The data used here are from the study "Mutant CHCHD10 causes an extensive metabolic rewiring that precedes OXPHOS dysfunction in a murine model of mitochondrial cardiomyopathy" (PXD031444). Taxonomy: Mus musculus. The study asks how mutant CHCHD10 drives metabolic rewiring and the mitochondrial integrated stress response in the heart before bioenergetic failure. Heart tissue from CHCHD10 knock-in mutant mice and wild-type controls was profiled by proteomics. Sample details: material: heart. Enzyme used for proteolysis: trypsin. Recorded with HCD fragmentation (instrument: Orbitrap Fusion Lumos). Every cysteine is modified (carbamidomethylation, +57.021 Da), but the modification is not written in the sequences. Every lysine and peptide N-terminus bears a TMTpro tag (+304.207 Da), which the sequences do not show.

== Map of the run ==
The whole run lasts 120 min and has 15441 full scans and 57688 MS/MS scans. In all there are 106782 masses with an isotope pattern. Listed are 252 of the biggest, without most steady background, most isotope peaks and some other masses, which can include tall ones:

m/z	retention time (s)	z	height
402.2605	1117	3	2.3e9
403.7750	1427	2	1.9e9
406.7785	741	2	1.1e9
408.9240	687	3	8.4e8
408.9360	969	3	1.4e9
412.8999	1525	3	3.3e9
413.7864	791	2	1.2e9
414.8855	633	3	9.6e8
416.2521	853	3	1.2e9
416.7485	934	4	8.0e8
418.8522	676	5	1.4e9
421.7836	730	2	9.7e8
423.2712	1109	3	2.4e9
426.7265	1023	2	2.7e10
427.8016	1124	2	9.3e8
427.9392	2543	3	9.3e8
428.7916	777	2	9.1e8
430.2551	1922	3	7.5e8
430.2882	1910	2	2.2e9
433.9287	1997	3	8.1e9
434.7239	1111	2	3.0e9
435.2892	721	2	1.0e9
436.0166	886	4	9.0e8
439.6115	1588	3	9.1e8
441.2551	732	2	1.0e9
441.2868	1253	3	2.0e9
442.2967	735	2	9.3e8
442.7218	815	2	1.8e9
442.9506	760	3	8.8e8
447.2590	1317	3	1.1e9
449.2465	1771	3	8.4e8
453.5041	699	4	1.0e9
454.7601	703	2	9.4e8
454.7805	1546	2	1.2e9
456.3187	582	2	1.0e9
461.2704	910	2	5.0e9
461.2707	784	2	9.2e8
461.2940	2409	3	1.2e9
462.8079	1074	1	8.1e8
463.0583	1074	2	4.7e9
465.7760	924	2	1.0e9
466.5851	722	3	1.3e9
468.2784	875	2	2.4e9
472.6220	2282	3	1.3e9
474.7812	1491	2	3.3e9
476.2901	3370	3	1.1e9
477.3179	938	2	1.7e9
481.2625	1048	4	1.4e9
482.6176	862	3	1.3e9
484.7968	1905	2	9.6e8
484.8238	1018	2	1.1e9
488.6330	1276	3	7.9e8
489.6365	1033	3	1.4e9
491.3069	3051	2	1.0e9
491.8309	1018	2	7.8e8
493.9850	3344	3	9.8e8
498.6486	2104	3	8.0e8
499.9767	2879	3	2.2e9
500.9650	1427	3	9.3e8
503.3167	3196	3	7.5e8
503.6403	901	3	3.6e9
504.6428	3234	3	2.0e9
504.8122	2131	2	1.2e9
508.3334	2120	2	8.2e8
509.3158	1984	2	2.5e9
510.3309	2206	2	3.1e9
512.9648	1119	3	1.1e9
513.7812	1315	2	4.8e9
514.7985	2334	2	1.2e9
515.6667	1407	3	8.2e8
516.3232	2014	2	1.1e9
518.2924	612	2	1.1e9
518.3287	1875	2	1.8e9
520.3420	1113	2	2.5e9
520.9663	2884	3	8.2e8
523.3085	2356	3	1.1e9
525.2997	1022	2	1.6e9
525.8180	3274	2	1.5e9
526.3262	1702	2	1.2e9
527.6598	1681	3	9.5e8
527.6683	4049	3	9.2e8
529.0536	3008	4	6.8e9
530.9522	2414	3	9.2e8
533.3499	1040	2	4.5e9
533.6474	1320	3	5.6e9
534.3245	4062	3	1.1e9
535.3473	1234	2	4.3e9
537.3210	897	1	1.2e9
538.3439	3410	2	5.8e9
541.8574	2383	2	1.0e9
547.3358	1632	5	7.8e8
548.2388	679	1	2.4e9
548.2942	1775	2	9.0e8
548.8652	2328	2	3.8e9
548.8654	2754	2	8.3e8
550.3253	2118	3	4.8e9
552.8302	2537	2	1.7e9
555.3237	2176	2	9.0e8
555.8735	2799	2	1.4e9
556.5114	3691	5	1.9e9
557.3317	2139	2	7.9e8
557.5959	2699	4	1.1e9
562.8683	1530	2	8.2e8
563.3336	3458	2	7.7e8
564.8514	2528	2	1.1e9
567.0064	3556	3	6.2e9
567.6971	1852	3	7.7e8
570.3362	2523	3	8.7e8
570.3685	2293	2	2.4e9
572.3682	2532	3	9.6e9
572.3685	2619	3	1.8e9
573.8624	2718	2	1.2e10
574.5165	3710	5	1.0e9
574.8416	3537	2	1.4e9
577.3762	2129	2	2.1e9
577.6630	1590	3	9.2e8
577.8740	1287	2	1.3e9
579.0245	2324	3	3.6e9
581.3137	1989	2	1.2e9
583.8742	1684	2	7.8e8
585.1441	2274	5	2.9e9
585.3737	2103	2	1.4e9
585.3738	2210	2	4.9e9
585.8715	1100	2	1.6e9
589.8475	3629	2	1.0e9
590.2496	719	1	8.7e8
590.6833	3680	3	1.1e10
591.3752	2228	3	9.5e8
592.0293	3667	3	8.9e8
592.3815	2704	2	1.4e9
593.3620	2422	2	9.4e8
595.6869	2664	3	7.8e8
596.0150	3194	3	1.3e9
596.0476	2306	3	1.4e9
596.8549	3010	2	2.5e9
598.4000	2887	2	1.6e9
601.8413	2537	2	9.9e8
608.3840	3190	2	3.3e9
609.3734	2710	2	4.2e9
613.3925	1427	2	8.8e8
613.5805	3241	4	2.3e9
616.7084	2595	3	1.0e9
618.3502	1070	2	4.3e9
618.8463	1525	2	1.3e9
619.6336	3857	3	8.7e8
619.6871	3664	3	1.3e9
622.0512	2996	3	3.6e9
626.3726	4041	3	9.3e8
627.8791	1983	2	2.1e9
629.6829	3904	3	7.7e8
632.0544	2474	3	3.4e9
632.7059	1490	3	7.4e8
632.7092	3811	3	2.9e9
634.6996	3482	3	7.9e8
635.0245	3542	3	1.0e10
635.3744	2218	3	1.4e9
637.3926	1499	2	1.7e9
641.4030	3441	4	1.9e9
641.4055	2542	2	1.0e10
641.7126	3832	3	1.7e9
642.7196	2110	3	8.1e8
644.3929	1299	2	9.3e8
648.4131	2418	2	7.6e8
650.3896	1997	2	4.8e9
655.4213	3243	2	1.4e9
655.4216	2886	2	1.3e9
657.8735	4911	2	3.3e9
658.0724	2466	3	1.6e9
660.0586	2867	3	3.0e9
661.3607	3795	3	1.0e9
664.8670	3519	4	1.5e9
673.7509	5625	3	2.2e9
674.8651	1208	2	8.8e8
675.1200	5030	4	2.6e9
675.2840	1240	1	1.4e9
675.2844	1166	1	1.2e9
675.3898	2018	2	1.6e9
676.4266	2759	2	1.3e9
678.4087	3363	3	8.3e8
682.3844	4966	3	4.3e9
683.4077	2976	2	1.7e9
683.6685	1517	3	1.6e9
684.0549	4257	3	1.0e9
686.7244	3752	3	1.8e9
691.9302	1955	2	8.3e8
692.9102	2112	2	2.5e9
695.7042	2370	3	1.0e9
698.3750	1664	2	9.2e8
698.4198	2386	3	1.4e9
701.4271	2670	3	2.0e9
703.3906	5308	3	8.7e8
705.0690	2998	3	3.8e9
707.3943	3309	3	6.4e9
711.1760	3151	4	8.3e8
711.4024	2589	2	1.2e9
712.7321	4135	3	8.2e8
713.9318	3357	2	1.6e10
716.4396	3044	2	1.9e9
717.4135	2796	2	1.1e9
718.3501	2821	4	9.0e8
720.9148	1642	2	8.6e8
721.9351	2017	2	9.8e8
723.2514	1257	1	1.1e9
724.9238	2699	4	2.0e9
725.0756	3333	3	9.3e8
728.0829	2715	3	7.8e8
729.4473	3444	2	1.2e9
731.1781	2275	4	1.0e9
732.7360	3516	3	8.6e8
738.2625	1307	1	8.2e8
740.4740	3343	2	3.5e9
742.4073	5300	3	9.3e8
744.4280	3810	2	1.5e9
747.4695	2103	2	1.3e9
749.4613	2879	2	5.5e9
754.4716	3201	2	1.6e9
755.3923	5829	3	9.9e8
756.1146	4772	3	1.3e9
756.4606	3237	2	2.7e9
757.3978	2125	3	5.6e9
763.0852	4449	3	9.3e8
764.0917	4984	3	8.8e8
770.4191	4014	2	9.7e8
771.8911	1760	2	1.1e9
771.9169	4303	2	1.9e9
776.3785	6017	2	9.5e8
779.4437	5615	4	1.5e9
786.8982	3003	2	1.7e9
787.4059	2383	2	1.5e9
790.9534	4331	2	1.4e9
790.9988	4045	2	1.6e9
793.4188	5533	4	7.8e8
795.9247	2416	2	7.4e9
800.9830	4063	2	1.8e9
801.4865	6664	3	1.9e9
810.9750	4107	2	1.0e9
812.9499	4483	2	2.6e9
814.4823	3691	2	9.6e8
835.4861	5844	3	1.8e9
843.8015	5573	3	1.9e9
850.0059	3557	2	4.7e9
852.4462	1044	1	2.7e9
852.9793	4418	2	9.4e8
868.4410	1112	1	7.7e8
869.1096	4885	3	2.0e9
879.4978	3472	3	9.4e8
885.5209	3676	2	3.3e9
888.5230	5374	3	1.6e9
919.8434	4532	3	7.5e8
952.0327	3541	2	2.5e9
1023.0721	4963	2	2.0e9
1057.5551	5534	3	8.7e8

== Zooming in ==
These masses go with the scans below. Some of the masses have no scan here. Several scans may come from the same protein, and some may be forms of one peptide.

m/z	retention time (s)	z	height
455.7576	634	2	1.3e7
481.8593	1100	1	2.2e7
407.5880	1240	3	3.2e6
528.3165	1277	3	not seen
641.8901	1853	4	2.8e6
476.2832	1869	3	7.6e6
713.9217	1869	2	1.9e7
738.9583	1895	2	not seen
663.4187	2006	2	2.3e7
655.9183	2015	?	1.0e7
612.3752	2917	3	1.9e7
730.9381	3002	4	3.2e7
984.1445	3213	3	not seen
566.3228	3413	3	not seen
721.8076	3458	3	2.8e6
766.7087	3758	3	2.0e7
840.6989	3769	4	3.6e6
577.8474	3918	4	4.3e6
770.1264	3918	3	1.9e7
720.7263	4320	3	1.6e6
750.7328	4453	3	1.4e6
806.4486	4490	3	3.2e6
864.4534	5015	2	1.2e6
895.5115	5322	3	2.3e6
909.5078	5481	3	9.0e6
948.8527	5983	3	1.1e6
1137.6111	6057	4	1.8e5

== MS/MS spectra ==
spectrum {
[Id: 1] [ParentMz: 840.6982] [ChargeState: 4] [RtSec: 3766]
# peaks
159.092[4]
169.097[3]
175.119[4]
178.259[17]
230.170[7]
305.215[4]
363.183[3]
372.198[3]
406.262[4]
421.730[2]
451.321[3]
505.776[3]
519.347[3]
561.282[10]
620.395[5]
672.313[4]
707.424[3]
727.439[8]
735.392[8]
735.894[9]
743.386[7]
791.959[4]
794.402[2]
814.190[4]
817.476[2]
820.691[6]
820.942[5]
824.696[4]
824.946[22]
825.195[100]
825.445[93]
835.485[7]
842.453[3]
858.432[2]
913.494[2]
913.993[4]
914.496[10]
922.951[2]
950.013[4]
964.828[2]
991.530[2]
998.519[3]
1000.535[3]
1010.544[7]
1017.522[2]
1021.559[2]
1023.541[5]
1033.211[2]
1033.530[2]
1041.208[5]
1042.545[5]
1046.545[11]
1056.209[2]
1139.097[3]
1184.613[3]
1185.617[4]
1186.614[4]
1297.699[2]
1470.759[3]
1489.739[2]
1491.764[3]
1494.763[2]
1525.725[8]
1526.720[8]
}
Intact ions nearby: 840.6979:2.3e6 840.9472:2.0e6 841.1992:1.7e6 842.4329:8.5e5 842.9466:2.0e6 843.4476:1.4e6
Assigned peaks:
159.092 → immonium W
175.119 → y1
305.215 → cleaved tag
363.183 → y3
406.262 → b1
519.347 → b2
561.282 → y5
620.395 → b3
707.424 → b4
727.439 → b7++
743.386 → y7-CH4SO
791.959 → b8++
817.476 → b5-H2O
824.696 → parent-CH4SO++++
835.485 → b5
842.453 → y8-CH4SO
913.494 → y9-CH4SO
913.993 → b10++
991.530 → b12-NH3++
1010.544 → y10-CH4SO
1021.559 → b6
1184.613 → y12-CH4SO
1185.617 → y12-CH4SO 13C
1186.614 → y12-CH4SO 13C2
1297.699 → y13-CH4SO
Sequence: TITSQWKEEDATLSSPAVVM[+15.9949]PTMGR, probable, 90%

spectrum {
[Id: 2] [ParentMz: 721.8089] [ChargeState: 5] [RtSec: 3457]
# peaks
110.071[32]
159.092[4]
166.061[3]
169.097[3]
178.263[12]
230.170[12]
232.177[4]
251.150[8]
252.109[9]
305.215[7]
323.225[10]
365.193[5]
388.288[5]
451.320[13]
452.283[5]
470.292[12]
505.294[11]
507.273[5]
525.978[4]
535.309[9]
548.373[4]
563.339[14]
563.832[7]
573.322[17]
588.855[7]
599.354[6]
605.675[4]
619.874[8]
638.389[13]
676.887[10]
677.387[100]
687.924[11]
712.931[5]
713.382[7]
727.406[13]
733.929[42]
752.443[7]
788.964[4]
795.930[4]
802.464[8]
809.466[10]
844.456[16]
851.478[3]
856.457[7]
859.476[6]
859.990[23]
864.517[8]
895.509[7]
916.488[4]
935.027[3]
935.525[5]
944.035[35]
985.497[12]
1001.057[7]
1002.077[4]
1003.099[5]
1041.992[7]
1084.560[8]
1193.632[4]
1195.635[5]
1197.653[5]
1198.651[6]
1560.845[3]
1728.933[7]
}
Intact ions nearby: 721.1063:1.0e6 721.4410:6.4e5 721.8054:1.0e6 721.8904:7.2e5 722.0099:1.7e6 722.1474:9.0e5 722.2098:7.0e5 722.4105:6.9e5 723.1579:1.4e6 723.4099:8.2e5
Assigned peaks:
110.071 → immonium H
159.092 → immonium W
169.097 → PA internal
251.150 → IH internal
252.109 → HN internal
305.215 → cleaved tag
365.193 → IHN internal
451.320 → y1
470.292 → b3++
507.273 → b2
535.309 → b8+++
573.322 → b9+++
588.855 → y8++
605.675 → b10+++
619.874 → b5++
638.389 → y9++
677.387 → b6++
687.924 → y10++
733.929 → b7++
752.443 → y11++
802.464 → b8++
809.466 → y12++
851.478 → y13-NH3++
859.476 → b9++
859.990 → y13++
864.517 → y5
895.509 → y14++
935.525 → y15-NH3++
944.035 → y15++
1001.057 → y16++
Sequence: SDKWIDIHNPATNEVVGRVPQSTK with an M+1 precursor, confident, 99%

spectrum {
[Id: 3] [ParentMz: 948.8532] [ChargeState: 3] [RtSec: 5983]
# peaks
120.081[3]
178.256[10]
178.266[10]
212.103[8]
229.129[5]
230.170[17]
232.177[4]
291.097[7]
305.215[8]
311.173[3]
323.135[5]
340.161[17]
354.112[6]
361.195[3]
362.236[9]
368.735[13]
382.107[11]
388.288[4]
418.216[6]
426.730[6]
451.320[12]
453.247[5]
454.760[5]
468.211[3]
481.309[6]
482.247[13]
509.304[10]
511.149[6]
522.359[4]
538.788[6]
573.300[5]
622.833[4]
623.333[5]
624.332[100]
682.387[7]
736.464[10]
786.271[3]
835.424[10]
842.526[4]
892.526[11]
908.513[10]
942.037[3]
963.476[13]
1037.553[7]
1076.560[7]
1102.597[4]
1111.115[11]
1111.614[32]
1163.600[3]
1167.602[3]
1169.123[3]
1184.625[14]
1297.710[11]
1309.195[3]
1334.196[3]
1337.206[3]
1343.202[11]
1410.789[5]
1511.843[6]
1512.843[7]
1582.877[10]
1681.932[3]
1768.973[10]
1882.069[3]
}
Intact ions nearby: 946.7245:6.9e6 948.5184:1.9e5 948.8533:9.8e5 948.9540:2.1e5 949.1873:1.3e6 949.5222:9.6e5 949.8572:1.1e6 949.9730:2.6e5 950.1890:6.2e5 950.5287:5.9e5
Assigned peaks:
120.081 → immonium F
212.103 → PN internal
305.215 → cleaved tag
340.161 → PNQ internal
362.236 → b1
368.735 → y3++
451.320 → y1
453.247 → PNQI internal
454.760 → y5++
481.309 → a2
509.304 → b2
624.332 → b3
736.464 → y3
835.424 → b5
908.513 → y5
963.476 → b6
1037.553 → y6
1076.560 → b7
1102.597 → y17-NH3++
1111.115 → y17++
1163.600 → b8
1167.602 → y7-NH3
1184.625 → y7
1297.710 → y8
1410.789 → y9
1511.843 → y10
1512.843 → y10 13C
1582.877 → y11
1681.932 → y12
1768.973 → y13
1882.069 → y14
Sequence: GFDPNQISVATLLFEGDREK, confident, 99%

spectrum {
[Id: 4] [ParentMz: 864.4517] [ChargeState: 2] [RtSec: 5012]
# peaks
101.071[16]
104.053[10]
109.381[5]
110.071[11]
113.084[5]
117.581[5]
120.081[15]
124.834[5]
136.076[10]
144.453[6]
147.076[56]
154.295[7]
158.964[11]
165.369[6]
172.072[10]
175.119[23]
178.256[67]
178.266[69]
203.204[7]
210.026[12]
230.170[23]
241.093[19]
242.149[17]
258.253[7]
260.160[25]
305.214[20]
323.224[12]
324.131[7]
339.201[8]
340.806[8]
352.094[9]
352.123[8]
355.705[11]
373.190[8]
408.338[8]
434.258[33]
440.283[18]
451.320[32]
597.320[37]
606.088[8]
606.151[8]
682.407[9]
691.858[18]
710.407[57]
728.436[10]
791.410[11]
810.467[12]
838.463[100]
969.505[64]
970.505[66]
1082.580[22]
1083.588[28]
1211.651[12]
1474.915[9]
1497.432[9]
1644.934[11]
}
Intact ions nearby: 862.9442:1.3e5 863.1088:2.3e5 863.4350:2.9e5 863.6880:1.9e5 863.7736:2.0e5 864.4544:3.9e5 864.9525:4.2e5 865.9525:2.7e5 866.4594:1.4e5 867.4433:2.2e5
Assigned peaks:
101.071 → immonium Q
104.053 → immonium M
136.076 → immonium Y
147.076 → y1
242.149 → y2-H2O
260.160 → y2
305.214 → cleaved tag
373.190 → LQM internal
434.258 → b1
597.320 → b2
682.407 → a3
710.407 → b3
810.467 → a4
838.463 → b4
969.505 → b5
970.505 → b5 13C
1082.580 → b6
1083.588 → b6 13C
Sequence: EYLQMLQNGSLQ, confident, 99%

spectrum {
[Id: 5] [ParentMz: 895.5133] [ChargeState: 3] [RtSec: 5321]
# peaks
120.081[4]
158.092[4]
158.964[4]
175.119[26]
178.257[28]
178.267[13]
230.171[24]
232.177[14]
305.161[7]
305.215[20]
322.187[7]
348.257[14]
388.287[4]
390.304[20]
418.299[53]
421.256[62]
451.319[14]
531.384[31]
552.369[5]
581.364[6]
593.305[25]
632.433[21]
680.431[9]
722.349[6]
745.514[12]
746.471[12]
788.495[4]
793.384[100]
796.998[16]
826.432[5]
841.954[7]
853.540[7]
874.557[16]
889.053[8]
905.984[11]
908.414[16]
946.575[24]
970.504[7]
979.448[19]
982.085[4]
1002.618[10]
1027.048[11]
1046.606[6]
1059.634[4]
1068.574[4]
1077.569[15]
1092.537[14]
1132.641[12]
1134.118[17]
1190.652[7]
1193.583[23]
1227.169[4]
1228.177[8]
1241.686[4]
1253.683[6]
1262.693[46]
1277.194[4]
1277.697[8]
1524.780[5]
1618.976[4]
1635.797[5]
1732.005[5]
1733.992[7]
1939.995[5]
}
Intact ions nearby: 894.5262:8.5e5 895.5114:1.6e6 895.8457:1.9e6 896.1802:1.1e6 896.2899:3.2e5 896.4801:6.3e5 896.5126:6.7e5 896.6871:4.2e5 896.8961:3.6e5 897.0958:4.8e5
Assigned peaks:
120.081 → immonium F
158.092 → y1-NH3
175.119 → y1
305.161 → y2-NH3
305.215 → cleaved tag
322.187 → y2
390.304 → a1
418.299 → b1
421.256 → y3
531.384 → b2
593.305 → y5
632.433 → b3
722.349 → y6
745.514 → b4
746.471 → b8++
788.495 → b9-NH3++
793.384 → y7
796.998 → b9++
841.954 → y13++
853.540 → b10++
874.557 → b5
889.053 → b11++
905.984 → y14++
908.414 → y8
946.575 → b12++
970.504 → y15++
979.448 → y9
982.085 → b13++
1002.618 → b6
1027.048 → y16++
1046.606 → b14++
1059.634 → b7
1068.574 → y17-H2O++
1077.569 → y17++
1092.537 → y10
1132.641 → b16++
1134.118 → y18++
1193.583 → y11
1939.995 → y15
Sequence: LITLEQGKTLADAEGDVFR, confident, 99%

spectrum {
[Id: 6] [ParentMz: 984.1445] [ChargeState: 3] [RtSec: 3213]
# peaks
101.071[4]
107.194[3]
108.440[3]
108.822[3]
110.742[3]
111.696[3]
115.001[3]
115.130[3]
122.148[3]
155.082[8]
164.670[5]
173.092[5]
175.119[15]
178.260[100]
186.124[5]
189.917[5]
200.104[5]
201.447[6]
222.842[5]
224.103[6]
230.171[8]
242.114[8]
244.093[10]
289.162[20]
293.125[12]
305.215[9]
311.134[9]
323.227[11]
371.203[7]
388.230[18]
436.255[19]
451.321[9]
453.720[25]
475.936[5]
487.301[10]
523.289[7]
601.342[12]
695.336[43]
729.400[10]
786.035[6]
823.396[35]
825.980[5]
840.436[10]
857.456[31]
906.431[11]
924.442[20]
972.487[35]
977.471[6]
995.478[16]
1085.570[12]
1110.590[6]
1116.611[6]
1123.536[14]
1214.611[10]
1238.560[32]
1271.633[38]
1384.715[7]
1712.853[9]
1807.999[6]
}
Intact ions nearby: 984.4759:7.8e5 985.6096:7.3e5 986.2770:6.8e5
Assigned peaks:
101.071 → immonium Q
155.082 → PG internal
173.092 → TA internal
175.119 → y1
200.104 → AQ internal
224.103 → PGS-H2O internal
242.114 → PGS internal
244.093 → DQ internal
289.162 → y2
305.215 → cleaved tag
371.203 → y3-NH3
388.230 → y3
436.255 → b1
487.301 → y4
523.289 → b2
601.342 → y5
695.336 → b4
729.400 → y6
823.396 → b5
840.436 → y7-NH3
857.456 → y7
906.431 → b6-H2O
924.442 → b6
972.487 → y8
977.471 → b7-H2O
995.478 → b7
1085.570 → y9
1123.536 → b8
1214.611 → y10
1238.560 → b9
1271.633 → y11
1384.715 → y12
1712.853 → y16
Sequence: MSGDQTAQDPGSSLGELDQQNVVNR, confident, 99%

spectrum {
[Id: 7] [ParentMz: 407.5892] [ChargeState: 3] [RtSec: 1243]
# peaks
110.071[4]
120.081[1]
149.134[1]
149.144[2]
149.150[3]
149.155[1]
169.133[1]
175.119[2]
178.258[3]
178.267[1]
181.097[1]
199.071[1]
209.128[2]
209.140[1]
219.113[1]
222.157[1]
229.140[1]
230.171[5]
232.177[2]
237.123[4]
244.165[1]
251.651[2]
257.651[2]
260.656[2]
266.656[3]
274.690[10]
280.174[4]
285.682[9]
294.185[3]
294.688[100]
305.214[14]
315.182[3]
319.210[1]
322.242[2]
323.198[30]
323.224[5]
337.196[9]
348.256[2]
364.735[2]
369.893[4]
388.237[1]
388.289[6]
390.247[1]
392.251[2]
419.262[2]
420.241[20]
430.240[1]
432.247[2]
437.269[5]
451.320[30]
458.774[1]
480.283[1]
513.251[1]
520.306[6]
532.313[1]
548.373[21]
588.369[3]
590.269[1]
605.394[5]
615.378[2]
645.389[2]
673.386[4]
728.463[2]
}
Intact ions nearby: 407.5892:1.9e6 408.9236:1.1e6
Assigned peaks: -
Sequence: no peptide assigned

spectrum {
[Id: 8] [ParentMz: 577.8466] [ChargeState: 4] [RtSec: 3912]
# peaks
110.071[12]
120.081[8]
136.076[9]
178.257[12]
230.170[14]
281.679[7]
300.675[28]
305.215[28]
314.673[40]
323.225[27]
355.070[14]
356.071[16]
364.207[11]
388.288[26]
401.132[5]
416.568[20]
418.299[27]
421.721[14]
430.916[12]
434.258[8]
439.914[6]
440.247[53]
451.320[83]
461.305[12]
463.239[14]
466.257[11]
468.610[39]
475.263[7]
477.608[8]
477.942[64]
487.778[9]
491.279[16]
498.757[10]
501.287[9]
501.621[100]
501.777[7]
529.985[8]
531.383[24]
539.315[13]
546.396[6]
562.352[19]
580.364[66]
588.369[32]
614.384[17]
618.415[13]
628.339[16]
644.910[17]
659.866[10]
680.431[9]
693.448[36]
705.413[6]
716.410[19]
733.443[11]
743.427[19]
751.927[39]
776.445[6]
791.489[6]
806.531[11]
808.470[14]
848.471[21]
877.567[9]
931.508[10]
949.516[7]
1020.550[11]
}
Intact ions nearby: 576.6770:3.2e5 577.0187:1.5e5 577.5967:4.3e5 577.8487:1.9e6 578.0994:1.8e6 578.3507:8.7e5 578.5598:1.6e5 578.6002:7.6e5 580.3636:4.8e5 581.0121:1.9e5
Assigned peaks:
136.076 → immonium Y
305.215 → cleaved tag
418.299 → b1
451.320 → y1
531.383 → b2
588.369 → y4++
614.384 → y2
618.415 → b3
644.910 → y5++
680.431 → y6++
733.443 → b4
743.427 → y3
848.471 → b5
931.508 → b6-H2O
949.516 → b6
1020.550 → b7
Sequence: ILSDDTALKEYK, confident, 99%

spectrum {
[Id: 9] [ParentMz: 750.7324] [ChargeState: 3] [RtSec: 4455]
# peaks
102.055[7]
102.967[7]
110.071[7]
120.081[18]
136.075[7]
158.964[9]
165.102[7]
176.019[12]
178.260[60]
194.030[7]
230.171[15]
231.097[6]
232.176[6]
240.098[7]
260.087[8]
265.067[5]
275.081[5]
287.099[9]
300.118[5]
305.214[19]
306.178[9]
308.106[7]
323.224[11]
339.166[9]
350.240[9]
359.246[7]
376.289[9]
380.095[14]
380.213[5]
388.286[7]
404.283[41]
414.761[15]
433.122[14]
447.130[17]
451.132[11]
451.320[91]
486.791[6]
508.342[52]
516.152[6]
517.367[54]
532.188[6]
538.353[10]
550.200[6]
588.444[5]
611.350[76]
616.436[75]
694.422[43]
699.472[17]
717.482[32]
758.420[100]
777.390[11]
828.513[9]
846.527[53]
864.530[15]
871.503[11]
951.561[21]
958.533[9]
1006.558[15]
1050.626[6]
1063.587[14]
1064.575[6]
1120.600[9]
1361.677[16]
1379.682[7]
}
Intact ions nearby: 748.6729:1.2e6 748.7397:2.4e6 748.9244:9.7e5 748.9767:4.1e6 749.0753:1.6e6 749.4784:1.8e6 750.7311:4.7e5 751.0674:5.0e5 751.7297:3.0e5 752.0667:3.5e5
Assigned peaks:
102.055 → immonium E
120.081 → immonium F
231.097 → TE internal
260.087 → GDS internal
275.081 → CGG internal
287.099 → GGGD internal
305.214 → cleaved tag
306.178 → y2++
308.106 → FC internal
376.289 → a1
404.283 → b1
451.320 → y1
517.367 → b2
588.444 → a3
611.350 → y2
616.436 → b3
699.472 → b4-H2O
717.482 → b4
758.420 → y3
828.513 → b5-H2O
846.527 → b5
871.503 → y4
958.533 → y5
1006.558 → b6
1063.587 → b7
1120.600 → b8
1361.677 → b11-H2O
1379.682 → b11
Sequence: VLVTECGGGDSIFCK, confident, 99%

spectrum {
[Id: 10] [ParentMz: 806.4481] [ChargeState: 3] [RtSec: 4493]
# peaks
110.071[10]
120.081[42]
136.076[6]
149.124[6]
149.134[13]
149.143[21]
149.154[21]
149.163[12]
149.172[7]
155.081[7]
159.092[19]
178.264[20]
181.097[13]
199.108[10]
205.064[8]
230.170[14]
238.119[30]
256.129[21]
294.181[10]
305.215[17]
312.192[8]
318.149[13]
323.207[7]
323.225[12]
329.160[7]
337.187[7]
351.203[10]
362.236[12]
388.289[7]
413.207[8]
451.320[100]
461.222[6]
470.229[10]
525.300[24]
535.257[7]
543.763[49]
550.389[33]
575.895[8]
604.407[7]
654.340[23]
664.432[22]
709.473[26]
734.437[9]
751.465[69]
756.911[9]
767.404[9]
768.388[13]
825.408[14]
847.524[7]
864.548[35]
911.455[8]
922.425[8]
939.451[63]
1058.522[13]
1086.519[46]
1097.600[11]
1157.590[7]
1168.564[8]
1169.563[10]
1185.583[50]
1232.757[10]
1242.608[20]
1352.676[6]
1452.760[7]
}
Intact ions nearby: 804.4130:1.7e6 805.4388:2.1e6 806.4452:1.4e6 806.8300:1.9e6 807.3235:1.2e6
Assigned peaks:
120.081 → immonium F
136.076 → immonium Y
155.081 → GP internal
181.097 → PT-H2O internal
199.108 → PT internal
238.119 → GPT-H2O internal
256.129 → GPT internal
294.181 → PTI-H2O internal
305.215 → cleaved tag
312.192 → PTI internal
362.236 → b1
451.320 → y1
525.300 → b2
550.389 → y2
654.340 → b3
664.432 → y3
734.437 → y4-NH3
751.465 → y4
768.388 → b4
825.408 → b5
847.524 → y5-NH3
864.548 → y5
911.455 → a6
922.425 → b6-NH3
939.451 → b6
1058.522 → a7
1086.519 → b7
1157.590 → a8
1168.564 → b8-NH3
1169.563 → b8-NH3 13C
1185.583 → b8
1232.757 → y9
1242.608 → b9
Sequence: GYENGNFVGPTIISNVK, confident, 99%

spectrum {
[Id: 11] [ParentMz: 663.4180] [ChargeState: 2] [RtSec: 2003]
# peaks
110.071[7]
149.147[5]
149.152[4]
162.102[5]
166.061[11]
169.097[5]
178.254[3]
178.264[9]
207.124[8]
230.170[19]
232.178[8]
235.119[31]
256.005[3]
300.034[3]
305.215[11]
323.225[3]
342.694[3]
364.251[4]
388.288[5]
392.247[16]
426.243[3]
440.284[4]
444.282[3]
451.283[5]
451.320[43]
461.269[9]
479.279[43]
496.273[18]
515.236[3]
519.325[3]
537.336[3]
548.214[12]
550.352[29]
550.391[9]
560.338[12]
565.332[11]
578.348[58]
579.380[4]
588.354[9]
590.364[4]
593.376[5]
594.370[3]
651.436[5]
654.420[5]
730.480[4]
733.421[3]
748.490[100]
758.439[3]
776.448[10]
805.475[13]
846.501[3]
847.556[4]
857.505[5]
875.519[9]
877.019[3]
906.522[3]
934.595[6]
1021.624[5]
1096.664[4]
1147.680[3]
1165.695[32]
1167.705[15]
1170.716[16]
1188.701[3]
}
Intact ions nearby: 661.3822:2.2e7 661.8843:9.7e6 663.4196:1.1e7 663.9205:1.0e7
Assigned peaks:
305.215 → cleaved tag
364.251 → a1
392.247 → b1
451.283 → a2
451.320 → y1
461.269 → b2-H2O
479.279 → b2
550.352 → a3
550.391 → y2
560.338 → b3-H2O
578.348 → b3
651.436 → y3
730.480 → y4-H2O
748.490 → y4
758.439 → b5-H2O
776.448 → b5
847.556 → y5
857.505 → b6-H2O
875.519 → b6
934.595 → y6
Sequence: SSVPTVK, confident, 99%

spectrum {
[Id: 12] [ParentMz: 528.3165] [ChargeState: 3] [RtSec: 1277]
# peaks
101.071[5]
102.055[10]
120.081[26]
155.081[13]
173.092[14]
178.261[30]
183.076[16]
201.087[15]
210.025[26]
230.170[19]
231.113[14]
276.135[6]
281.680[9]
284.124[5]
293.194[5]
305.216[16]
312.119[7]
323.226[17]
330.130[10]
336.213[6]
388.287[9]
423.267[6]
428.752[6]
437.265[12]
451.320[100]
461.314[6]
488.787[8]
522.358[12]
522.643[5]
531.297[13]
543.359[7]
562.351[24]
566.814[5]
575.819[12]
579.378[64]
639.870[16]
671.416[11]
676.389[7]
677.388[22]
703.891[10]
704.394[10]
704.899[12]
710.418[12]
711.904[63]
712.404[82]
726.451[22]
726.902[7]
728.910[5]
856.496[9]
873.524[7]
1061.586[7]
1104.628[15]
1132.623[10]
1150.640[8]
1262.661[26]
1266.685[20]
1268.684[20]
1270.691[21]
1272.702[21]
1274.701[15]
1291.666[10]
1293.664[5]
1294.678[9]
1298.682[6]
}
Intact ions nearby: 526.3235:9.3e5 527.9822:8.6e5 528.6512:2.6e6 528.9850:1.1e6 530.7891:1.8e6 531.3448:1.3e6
Assigned peaks:
101.071 → immonium Q
281.680 → y3-NH3++
305.216 → cleaved tag
336.213 → b3-NH3++
428.752 → b5-NH3++
437.265 → b5++
451.320 → y1
461.314 → b1
522.358 → y2
522.643 → parent-NH3+++
531.297 → b7++
543.359 → b2-NH3
562.351 → y3-NH3
566.814 → b8++
579.378 → y3
671.416 → b3-NH3
710.418 → y4
856.496 → b5-NH3
873.524 → b5
1061.586 → b7
1104.628 → a8
1132.623 → b8
Sequence: RVQANMGAK, confident, 99%

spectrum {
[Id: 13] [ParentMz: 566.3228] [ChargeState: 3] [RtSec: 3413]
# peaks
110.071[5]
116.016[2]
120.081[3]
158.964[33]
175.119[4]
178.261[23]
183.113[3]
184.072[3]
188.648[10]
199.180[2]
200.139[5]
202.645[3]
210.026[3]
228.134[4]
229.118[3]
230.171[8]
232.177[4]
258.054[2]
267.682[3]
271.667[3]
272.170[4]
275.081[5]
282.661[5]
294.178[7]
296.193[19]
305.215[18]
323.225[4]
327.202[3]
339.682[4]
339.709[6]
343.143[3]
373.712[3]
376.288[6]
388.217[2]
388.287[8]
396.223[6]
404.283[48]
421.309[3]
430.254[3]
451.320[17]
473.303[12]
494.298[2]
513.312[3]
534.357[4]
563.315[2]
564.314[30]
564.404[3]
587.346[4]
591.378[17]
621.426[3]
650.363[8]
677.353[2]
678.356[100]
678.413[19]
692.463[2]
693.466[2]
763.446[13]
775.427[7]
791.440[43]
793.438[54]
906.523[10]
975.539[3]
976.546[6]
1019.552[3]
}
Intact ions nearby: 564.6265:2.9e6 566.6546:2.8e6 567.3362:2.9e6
Assigned peaks:
200.139 → NL-CO internal
228.134 → NL internal
229.118 → ID internal
267.682 → y2++
275.081 → CN internal
296.193 → y3++
305.215 → cleaved tag
339.709 → y4++
376.288 → a1
388.217 → y5-H2O++
404.283 → b1
451.320 → y1
534.357 → y2
564.314 → b2
591.378 → y3
650.363 → a3
678.356 → b3
678.413 → y4
763.446 → a4
775.427 → y5-H2O
791.440 → b4
793.438 → y5
906.523 → y6
1019.552 → b6
Sequence: VCNLIDSGT[-18.0106]K, probable, 90%

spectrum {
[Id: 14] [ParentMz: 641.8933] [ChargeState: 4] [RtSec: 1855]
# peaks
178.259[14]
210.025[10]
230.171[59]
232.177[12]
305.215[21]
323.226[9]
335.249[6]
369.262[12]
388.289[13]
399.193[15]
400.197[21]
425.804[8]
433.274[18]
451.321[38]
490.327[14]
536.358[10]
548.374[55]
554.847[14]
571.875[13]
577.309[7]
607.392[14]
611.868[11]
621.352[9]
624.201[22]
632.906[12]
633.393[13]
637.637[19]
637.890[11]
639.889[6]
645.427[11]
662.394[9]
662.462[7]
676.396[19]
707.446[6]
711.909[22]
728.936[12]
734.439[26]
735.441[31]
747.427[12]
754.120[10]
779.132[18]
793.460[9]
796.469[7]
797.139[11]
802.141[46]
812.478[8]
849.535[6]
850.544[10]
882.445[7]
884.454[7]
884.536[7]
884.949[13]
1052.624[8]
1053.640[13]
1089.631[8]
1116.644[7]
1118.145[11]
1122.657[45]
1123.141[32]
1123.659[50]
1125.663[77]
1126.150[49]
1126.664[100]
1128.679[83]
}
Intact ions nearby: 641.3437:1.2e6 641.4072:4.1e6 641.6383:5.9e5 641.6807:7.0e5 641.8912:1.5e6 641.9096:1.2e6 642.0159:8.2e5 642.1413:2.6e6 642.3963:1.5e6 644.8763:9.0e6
Assigned peaks:
305.215 → cleaved tag
369.262 → b1++
425.804 → b2++
451.321 → y1
490.327 → b3++
536.358 → y4++
554.847 → b4++
571.875 → y5++
607.392 → y6++
611.868 → b5++
637.637 → parent-NH3++++
637.890 → parent-NH3++++ 13C
676.396 → b6++
711.909 → b7++
728.936 → y8++
747.427 → b8++
793.460 → y9++
Sequence: KLEENEAASTKK, confident, 99%

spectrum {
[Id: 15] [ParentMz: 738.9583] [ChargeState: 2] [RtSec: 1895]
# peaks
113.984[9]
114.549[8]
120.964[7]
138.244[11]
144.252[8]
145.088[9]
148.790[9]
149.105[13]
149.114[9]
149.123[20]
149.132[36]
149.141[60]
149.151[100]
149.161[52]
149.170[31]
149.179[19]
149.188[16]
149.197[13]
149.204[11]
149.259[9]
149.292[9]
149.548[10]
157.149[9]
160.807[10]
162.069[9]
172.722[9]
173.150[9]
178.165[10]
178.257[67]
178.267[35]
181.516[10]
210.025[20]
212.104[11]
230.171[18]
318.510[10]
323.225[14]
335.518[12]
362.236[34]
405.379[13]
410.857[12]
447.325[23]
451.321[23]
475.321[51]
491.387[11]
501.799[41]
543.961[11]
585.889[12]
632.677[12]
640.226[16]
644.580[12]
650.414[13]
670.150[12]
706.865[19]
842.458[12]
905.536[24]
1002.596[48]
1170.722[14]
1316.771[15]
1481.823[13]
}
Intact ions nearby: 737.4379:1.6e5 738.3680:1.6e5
Assigned peaks:
362.236 → b1
447.325 → a2
451.321 → y1
475.321 → b2
501.799 → y7++
650.414 → y3
905.536 → y6
1002.596 → y7
Sequence: GLPPSAQAK, possible, 60%; or something unlisted, possible, 40%

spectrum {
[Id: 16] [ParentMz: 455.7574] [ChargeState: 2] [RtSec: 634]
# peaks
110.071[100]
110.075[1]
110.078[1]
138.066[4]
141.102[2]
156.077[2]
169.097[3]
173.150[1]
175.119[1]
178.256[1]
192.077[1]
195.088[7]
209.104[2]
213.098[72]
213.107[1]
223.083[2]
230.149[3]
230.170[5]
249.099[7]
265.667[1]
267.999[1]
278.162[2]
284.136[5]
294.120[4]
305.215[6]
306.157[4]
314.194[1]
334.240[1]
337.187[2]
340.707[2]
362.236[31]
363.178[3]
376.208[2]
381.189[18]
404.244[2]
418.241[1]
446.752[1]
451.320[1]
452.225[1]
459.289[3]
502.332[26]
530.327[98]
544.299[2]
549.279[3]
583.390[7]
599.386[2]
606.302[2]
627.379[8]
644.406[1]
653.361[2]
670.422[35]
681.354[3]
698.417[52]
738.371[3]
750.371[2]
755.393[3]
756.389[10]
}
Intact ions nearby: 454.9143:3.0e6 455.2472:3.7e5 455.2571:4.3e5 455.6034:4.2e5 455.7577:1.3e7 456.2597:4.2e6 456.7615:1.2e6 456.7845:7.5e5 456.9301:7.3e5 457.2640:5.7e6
Assigned peaks: -
Sequence: not identified

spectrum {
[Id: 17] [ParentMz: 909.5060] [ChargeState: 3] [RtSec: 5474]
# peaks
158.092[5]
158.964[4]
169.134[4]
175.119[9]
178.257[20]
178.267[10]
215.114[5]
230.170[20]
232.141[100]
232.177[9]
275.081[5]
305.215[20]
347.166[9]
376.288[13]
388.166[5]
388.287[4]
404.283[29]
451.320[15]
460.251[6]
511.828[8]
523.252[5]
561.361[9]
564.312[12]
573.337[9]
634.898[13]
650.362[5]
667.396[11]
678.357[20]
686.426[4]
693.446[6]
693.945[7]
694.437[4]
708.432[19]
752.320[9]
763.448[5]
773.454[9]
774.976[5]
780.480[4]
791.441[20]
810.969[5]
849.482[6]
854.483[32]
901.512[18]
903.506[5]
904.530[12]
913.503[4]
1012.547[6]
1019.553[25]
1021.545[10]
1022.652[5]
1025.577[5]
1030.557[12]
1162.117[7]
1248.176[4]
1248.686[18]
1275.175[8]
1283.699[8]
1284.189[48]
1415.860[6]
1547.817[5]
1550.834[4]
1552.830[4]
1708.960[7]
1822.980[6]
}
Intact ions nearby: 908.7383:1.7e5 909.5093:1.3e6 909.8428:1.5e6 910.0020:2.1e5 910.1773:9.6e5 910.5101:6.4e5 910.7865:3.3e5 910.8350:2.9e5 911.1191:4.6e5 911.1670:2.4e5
Compared with scan 13, the neutral mass is about 1029.55 Da heavier. The peaks in common include scan 13's b1, b2, b3, b4 and b6. Moved by the same mass, divided by the ion's charge: that scan's y3++ to 810.969 (y13++ here), y4++ to 854.483 (y14++ here), y5 to 1822.980 (y15 here).
Assigned peaks:
158.092 → y1-NH3
175.119 → y1
215.114 → y2-NH3
232.141 → y2
275.081 → CN internal
305.215 → cleaved tag
347.166 → y3
376.288 → a1
388.166 → CNL internal
404.283 → b1
460.251 → y4
564.312 → b2
573.337 → y5
650.362 → a3
678.357 → b3
686.426 → y6
763.448 → a4
773.454 → y7
791.441 → b4
810.969 → y13++
854.483 → y14++
901.512 → y9
903.506 → parent-H2O+++
904.530 → b5
913.503 → b11++
1012.547 → y10-H2O
1019.553 → b6
1030.557 → y10
1162.117 → y19++
1248.176 → b18++
1822.980 → y15
Sequence: VCNLIDSGTKEGASILLDGR, confident, 99%

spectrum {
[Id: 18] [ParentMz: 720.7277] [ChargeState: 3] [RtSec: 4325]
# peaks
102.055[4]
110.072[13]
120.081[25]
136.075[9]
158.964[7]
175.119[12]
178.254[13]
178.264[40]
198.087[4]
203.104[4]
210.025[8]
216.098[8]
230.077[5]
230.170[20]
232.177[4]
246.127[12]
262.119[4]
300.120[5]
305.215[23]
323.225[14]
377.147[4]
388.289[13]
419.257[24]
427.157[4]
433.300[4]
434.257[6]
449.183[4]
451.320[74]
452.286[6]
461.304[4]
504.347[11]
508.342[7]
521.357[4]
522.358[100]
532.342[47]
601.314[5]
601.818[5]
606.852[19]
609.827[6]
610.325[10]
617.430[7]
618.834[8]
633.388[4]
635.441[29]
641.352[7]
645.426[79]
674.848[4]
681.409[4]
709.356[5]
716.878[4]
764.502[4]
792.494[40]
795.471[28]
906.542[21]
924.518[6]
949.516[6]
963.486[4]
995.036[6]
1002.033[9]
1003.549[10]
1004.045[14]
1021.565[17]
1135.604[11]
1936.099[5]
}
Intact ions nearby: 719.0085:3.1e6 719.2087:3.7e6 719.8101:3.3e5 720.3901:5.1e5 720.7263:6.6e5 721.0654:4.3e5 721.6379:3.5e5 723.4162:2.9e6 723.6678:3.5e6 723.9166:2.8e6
Assigned peaks:
102.055 → immonium E
120.081 → immonium F
198.087 → NT-H2O internal
216.098 → NT internal
230.077 → ND internal
262.119 → FN internal
305.215 → cleaved tag
377.147 → FND internal
419.257 → b1
451.320 → y1
504.347 → a2
522.358 → y2
532.342 → b2
617.430 → a3
635.441 → y3
645.426 → b3
764.502 → a4
792.494 → b4
795.471 → y4
906.542 → b5
924.518 → y5
1003.549 → b6-H2O
1021.565 → b6
1135.604 → b7
Sequence: NLLFNDNTECLAK, confident, 99%

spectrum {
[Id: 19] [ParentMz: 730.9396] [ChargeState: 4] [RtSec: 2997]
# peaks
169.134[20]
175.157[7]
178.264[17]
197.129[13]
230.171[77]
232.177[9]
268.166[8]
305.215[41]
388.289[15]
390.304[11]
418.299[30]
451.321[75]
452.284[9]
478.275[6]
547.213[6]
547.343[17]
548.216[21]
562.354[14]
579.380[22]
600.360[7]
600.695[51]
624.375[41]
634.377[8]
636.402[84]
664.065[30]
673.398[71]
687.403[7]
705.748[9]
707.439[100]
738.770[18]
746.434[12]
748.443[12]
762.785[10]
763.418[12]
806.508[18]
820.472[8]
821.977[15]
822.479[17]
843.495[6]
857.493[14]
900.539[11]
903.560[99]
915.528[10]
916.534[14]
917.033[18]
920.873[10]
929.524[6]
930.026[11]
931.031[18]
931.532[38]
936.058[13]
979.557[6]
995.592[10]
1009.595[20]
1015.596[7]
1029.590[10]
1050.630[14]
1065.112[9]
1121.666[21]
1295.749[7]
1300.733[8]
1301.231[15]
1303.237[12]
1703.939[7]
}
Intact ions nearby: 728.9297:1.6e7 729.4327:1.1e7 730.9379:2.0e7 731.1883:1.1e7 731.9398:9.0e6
Assigned peaks:
169.134 → PV-CO internal
197.129 → PV internal
268.166 → PVA internal
305.215 → cleaved tag
390.304 → a1
418.299 → b1
451.321 → y1
452.284 → y6++
547.343 → b2
562.354 → b7+++
579.380 → y2
600.695 → b8+++
624.375 → b9+++
634.377 → b3
636.402 → y3
673.398 → b10+++
705.748 → b11+++
707.439 → y4
738.770 → b12+++
763.418 → b4
806.508 → y5
900.539 → b8++
903.560 → y6
936.058 → b9++
1009.595 → b10++
1050.630 → y7
1121.666 → y8
Sequence: IESEKGKDAFPVAGQK, confident, 99%

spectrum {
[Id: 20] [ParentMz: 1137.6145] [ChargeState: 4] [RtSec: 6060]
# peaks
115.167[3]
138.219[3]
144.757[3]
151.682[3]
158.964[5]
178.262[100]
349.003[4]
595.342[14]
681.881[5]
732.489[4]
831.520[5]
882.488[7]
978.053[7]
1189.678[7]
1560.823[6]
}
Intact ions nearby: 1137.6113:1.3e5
Assigned peaks:
595.342 → y8++
882.488 → y5
978.053 → b11++
1189.678 → y8
Sequence: YLHLLDGKENYPCLVDAEGDVISFPPITNSEK with an M+1 precursor, possible, 60%; or something unlisted, possible, 40%

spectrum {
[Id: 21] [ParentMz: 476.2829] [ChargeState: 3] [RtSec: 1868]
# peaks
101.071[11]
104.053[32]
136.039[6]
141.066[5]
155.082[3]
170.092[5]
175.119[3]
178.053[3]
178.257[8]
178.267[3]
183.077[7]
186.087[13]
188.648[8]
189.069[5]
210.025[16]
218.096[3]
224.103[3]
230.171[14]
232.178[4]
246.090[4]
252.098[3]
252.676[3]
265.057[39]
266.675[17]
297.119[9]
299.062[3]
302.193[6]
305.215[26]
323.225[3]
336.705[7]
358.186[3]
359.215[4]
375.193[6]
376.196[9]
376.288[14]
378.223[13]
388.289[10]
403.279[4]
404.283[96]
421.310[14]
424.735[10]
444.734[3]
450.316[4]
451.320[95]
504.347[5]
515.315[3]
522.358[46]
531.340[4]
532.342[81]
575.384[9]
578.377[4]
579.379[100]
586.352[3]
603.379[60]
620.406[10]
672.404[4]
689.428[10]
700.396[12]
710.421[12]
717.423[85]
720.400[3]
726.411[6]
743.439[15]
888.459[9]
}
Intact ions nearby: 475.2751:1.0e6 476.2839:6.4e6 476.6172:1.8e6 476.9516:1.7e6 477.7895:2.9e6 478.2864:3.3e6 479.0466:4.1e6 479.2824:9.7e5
Compared with scan 12, this peptide measures about 156.10 Da lighter. The peaks in common include that scan's y1, y2, y3 and y4. Shifted by that mass: scan 12's b5 to 717.423 (b4 here).
Assigned peaks:
101.071 → immonium Q
104.053 → immonium M
186.087 → AN internal
189.069 → MG internal
218.096 → NM-CO internal
246.090 → NM internal
305.215 → cleaved tag
376.288 → a1
404.283 → b1
451.320 → y1
504.347 → a2
515.315 → b2-NH3
522.358 → y2
532.342 → b2
575.384 → a3
579.379 → y3
586.352 → b3-NH3
603.379 → b3
689.428 → a4
700.396 → b4-NH3
710.421 → y4
717.423 → b4
888.459 → b6-NH3
Sequence: VQANMGAK, confident, 99%

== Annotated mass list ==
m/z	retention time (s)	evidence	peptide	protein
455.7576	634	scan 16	no label	-
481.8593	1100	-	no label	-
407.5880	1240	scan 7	no label	-
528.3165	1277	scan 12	RVQANMGAK	Aldh6a1
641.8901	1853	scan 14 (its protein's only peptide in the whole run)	KLEENEAASTKK	Uba2 (rests on one peptide)
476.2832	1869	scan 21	VQANMGAK	Aldh6a1
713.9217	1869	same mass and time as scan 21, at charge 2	VQANMGAK	Aldh6a1
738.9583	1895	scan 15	GLPPSAQAK (uncertain)	Plin5, if the peptide is right
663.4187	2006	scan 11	SSVPTVK	Aldh6a1
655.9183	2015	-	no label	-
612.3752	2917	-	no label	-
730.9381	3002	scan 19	IESEKGKDAFPVAGQK	Rad23b
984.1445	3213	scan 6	MSGDQTAQDPGSSLGELDQQNVVNR	Plin5
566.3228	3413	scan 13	VCNLIDSGT[-18.0106]K	Aldh6a1
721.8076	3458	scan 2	SDKWIDIHNPATNEVVGRVPQSTK with an M+1 precursor	Aldh6a1
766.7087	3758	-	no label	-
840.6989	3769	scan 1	TITSQWKEEDATLSSPAVVM[+15.9949]PTMGR	Aldh6a1
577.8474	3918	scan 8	ILSDDTALKEYK	Rad23b
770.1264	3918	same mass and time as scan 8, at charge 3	ILSDDTALKEYK	Rad23b
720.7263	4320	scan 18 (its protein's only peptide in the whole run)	NLLFNDNTECLAK	Ltf (rests on one peptide)
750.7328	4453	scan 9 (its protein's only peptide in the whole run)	VLVTECGGGDSIFCK	Kdr (rests on one peptide)
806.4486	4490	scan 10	GYENGNFVGPTIISNVK	Aldh6a1
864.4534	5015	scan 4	EYLQMLQNGSLQ	Cars1
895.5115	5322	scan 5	LITLEQGKTLADAEGDVFR	Aldh6a1
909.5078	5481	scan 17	VCNLIDSGTKEGASILLDGR	Aldh6a1
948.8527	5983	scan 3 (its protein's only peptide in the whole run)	GFDPNQISVATLLFEGDREK	Agps (rests on one peptide)
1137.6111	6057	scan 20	YLHLLDGKENYPCLVDAEGDVISFPPITNSEK with an M+1 precursor (uncertain)	Lrrc47, if the peptide is right

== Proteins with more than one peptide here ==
- Scans 1, 2, 5, 10, 11, 12, 13, 17 and 21: 9 peptides of Methylmalonate-semialdehyde/malonate-semialdehyde dehydrogenase [acylating], mitochondrial (Aldh6a1, Q9EQ20). These scans cover residues 35-41, 53-76, 122-140, 279-287, 367-386, 392-408 and 511-535 of its 535 residues.
- Scans 8 and 19: 2 peptides of UV excision repair protein RAD23 homolog B (Rad23b, P54728). These scans cover residues 30-45 and 52-63 of its 416 residues.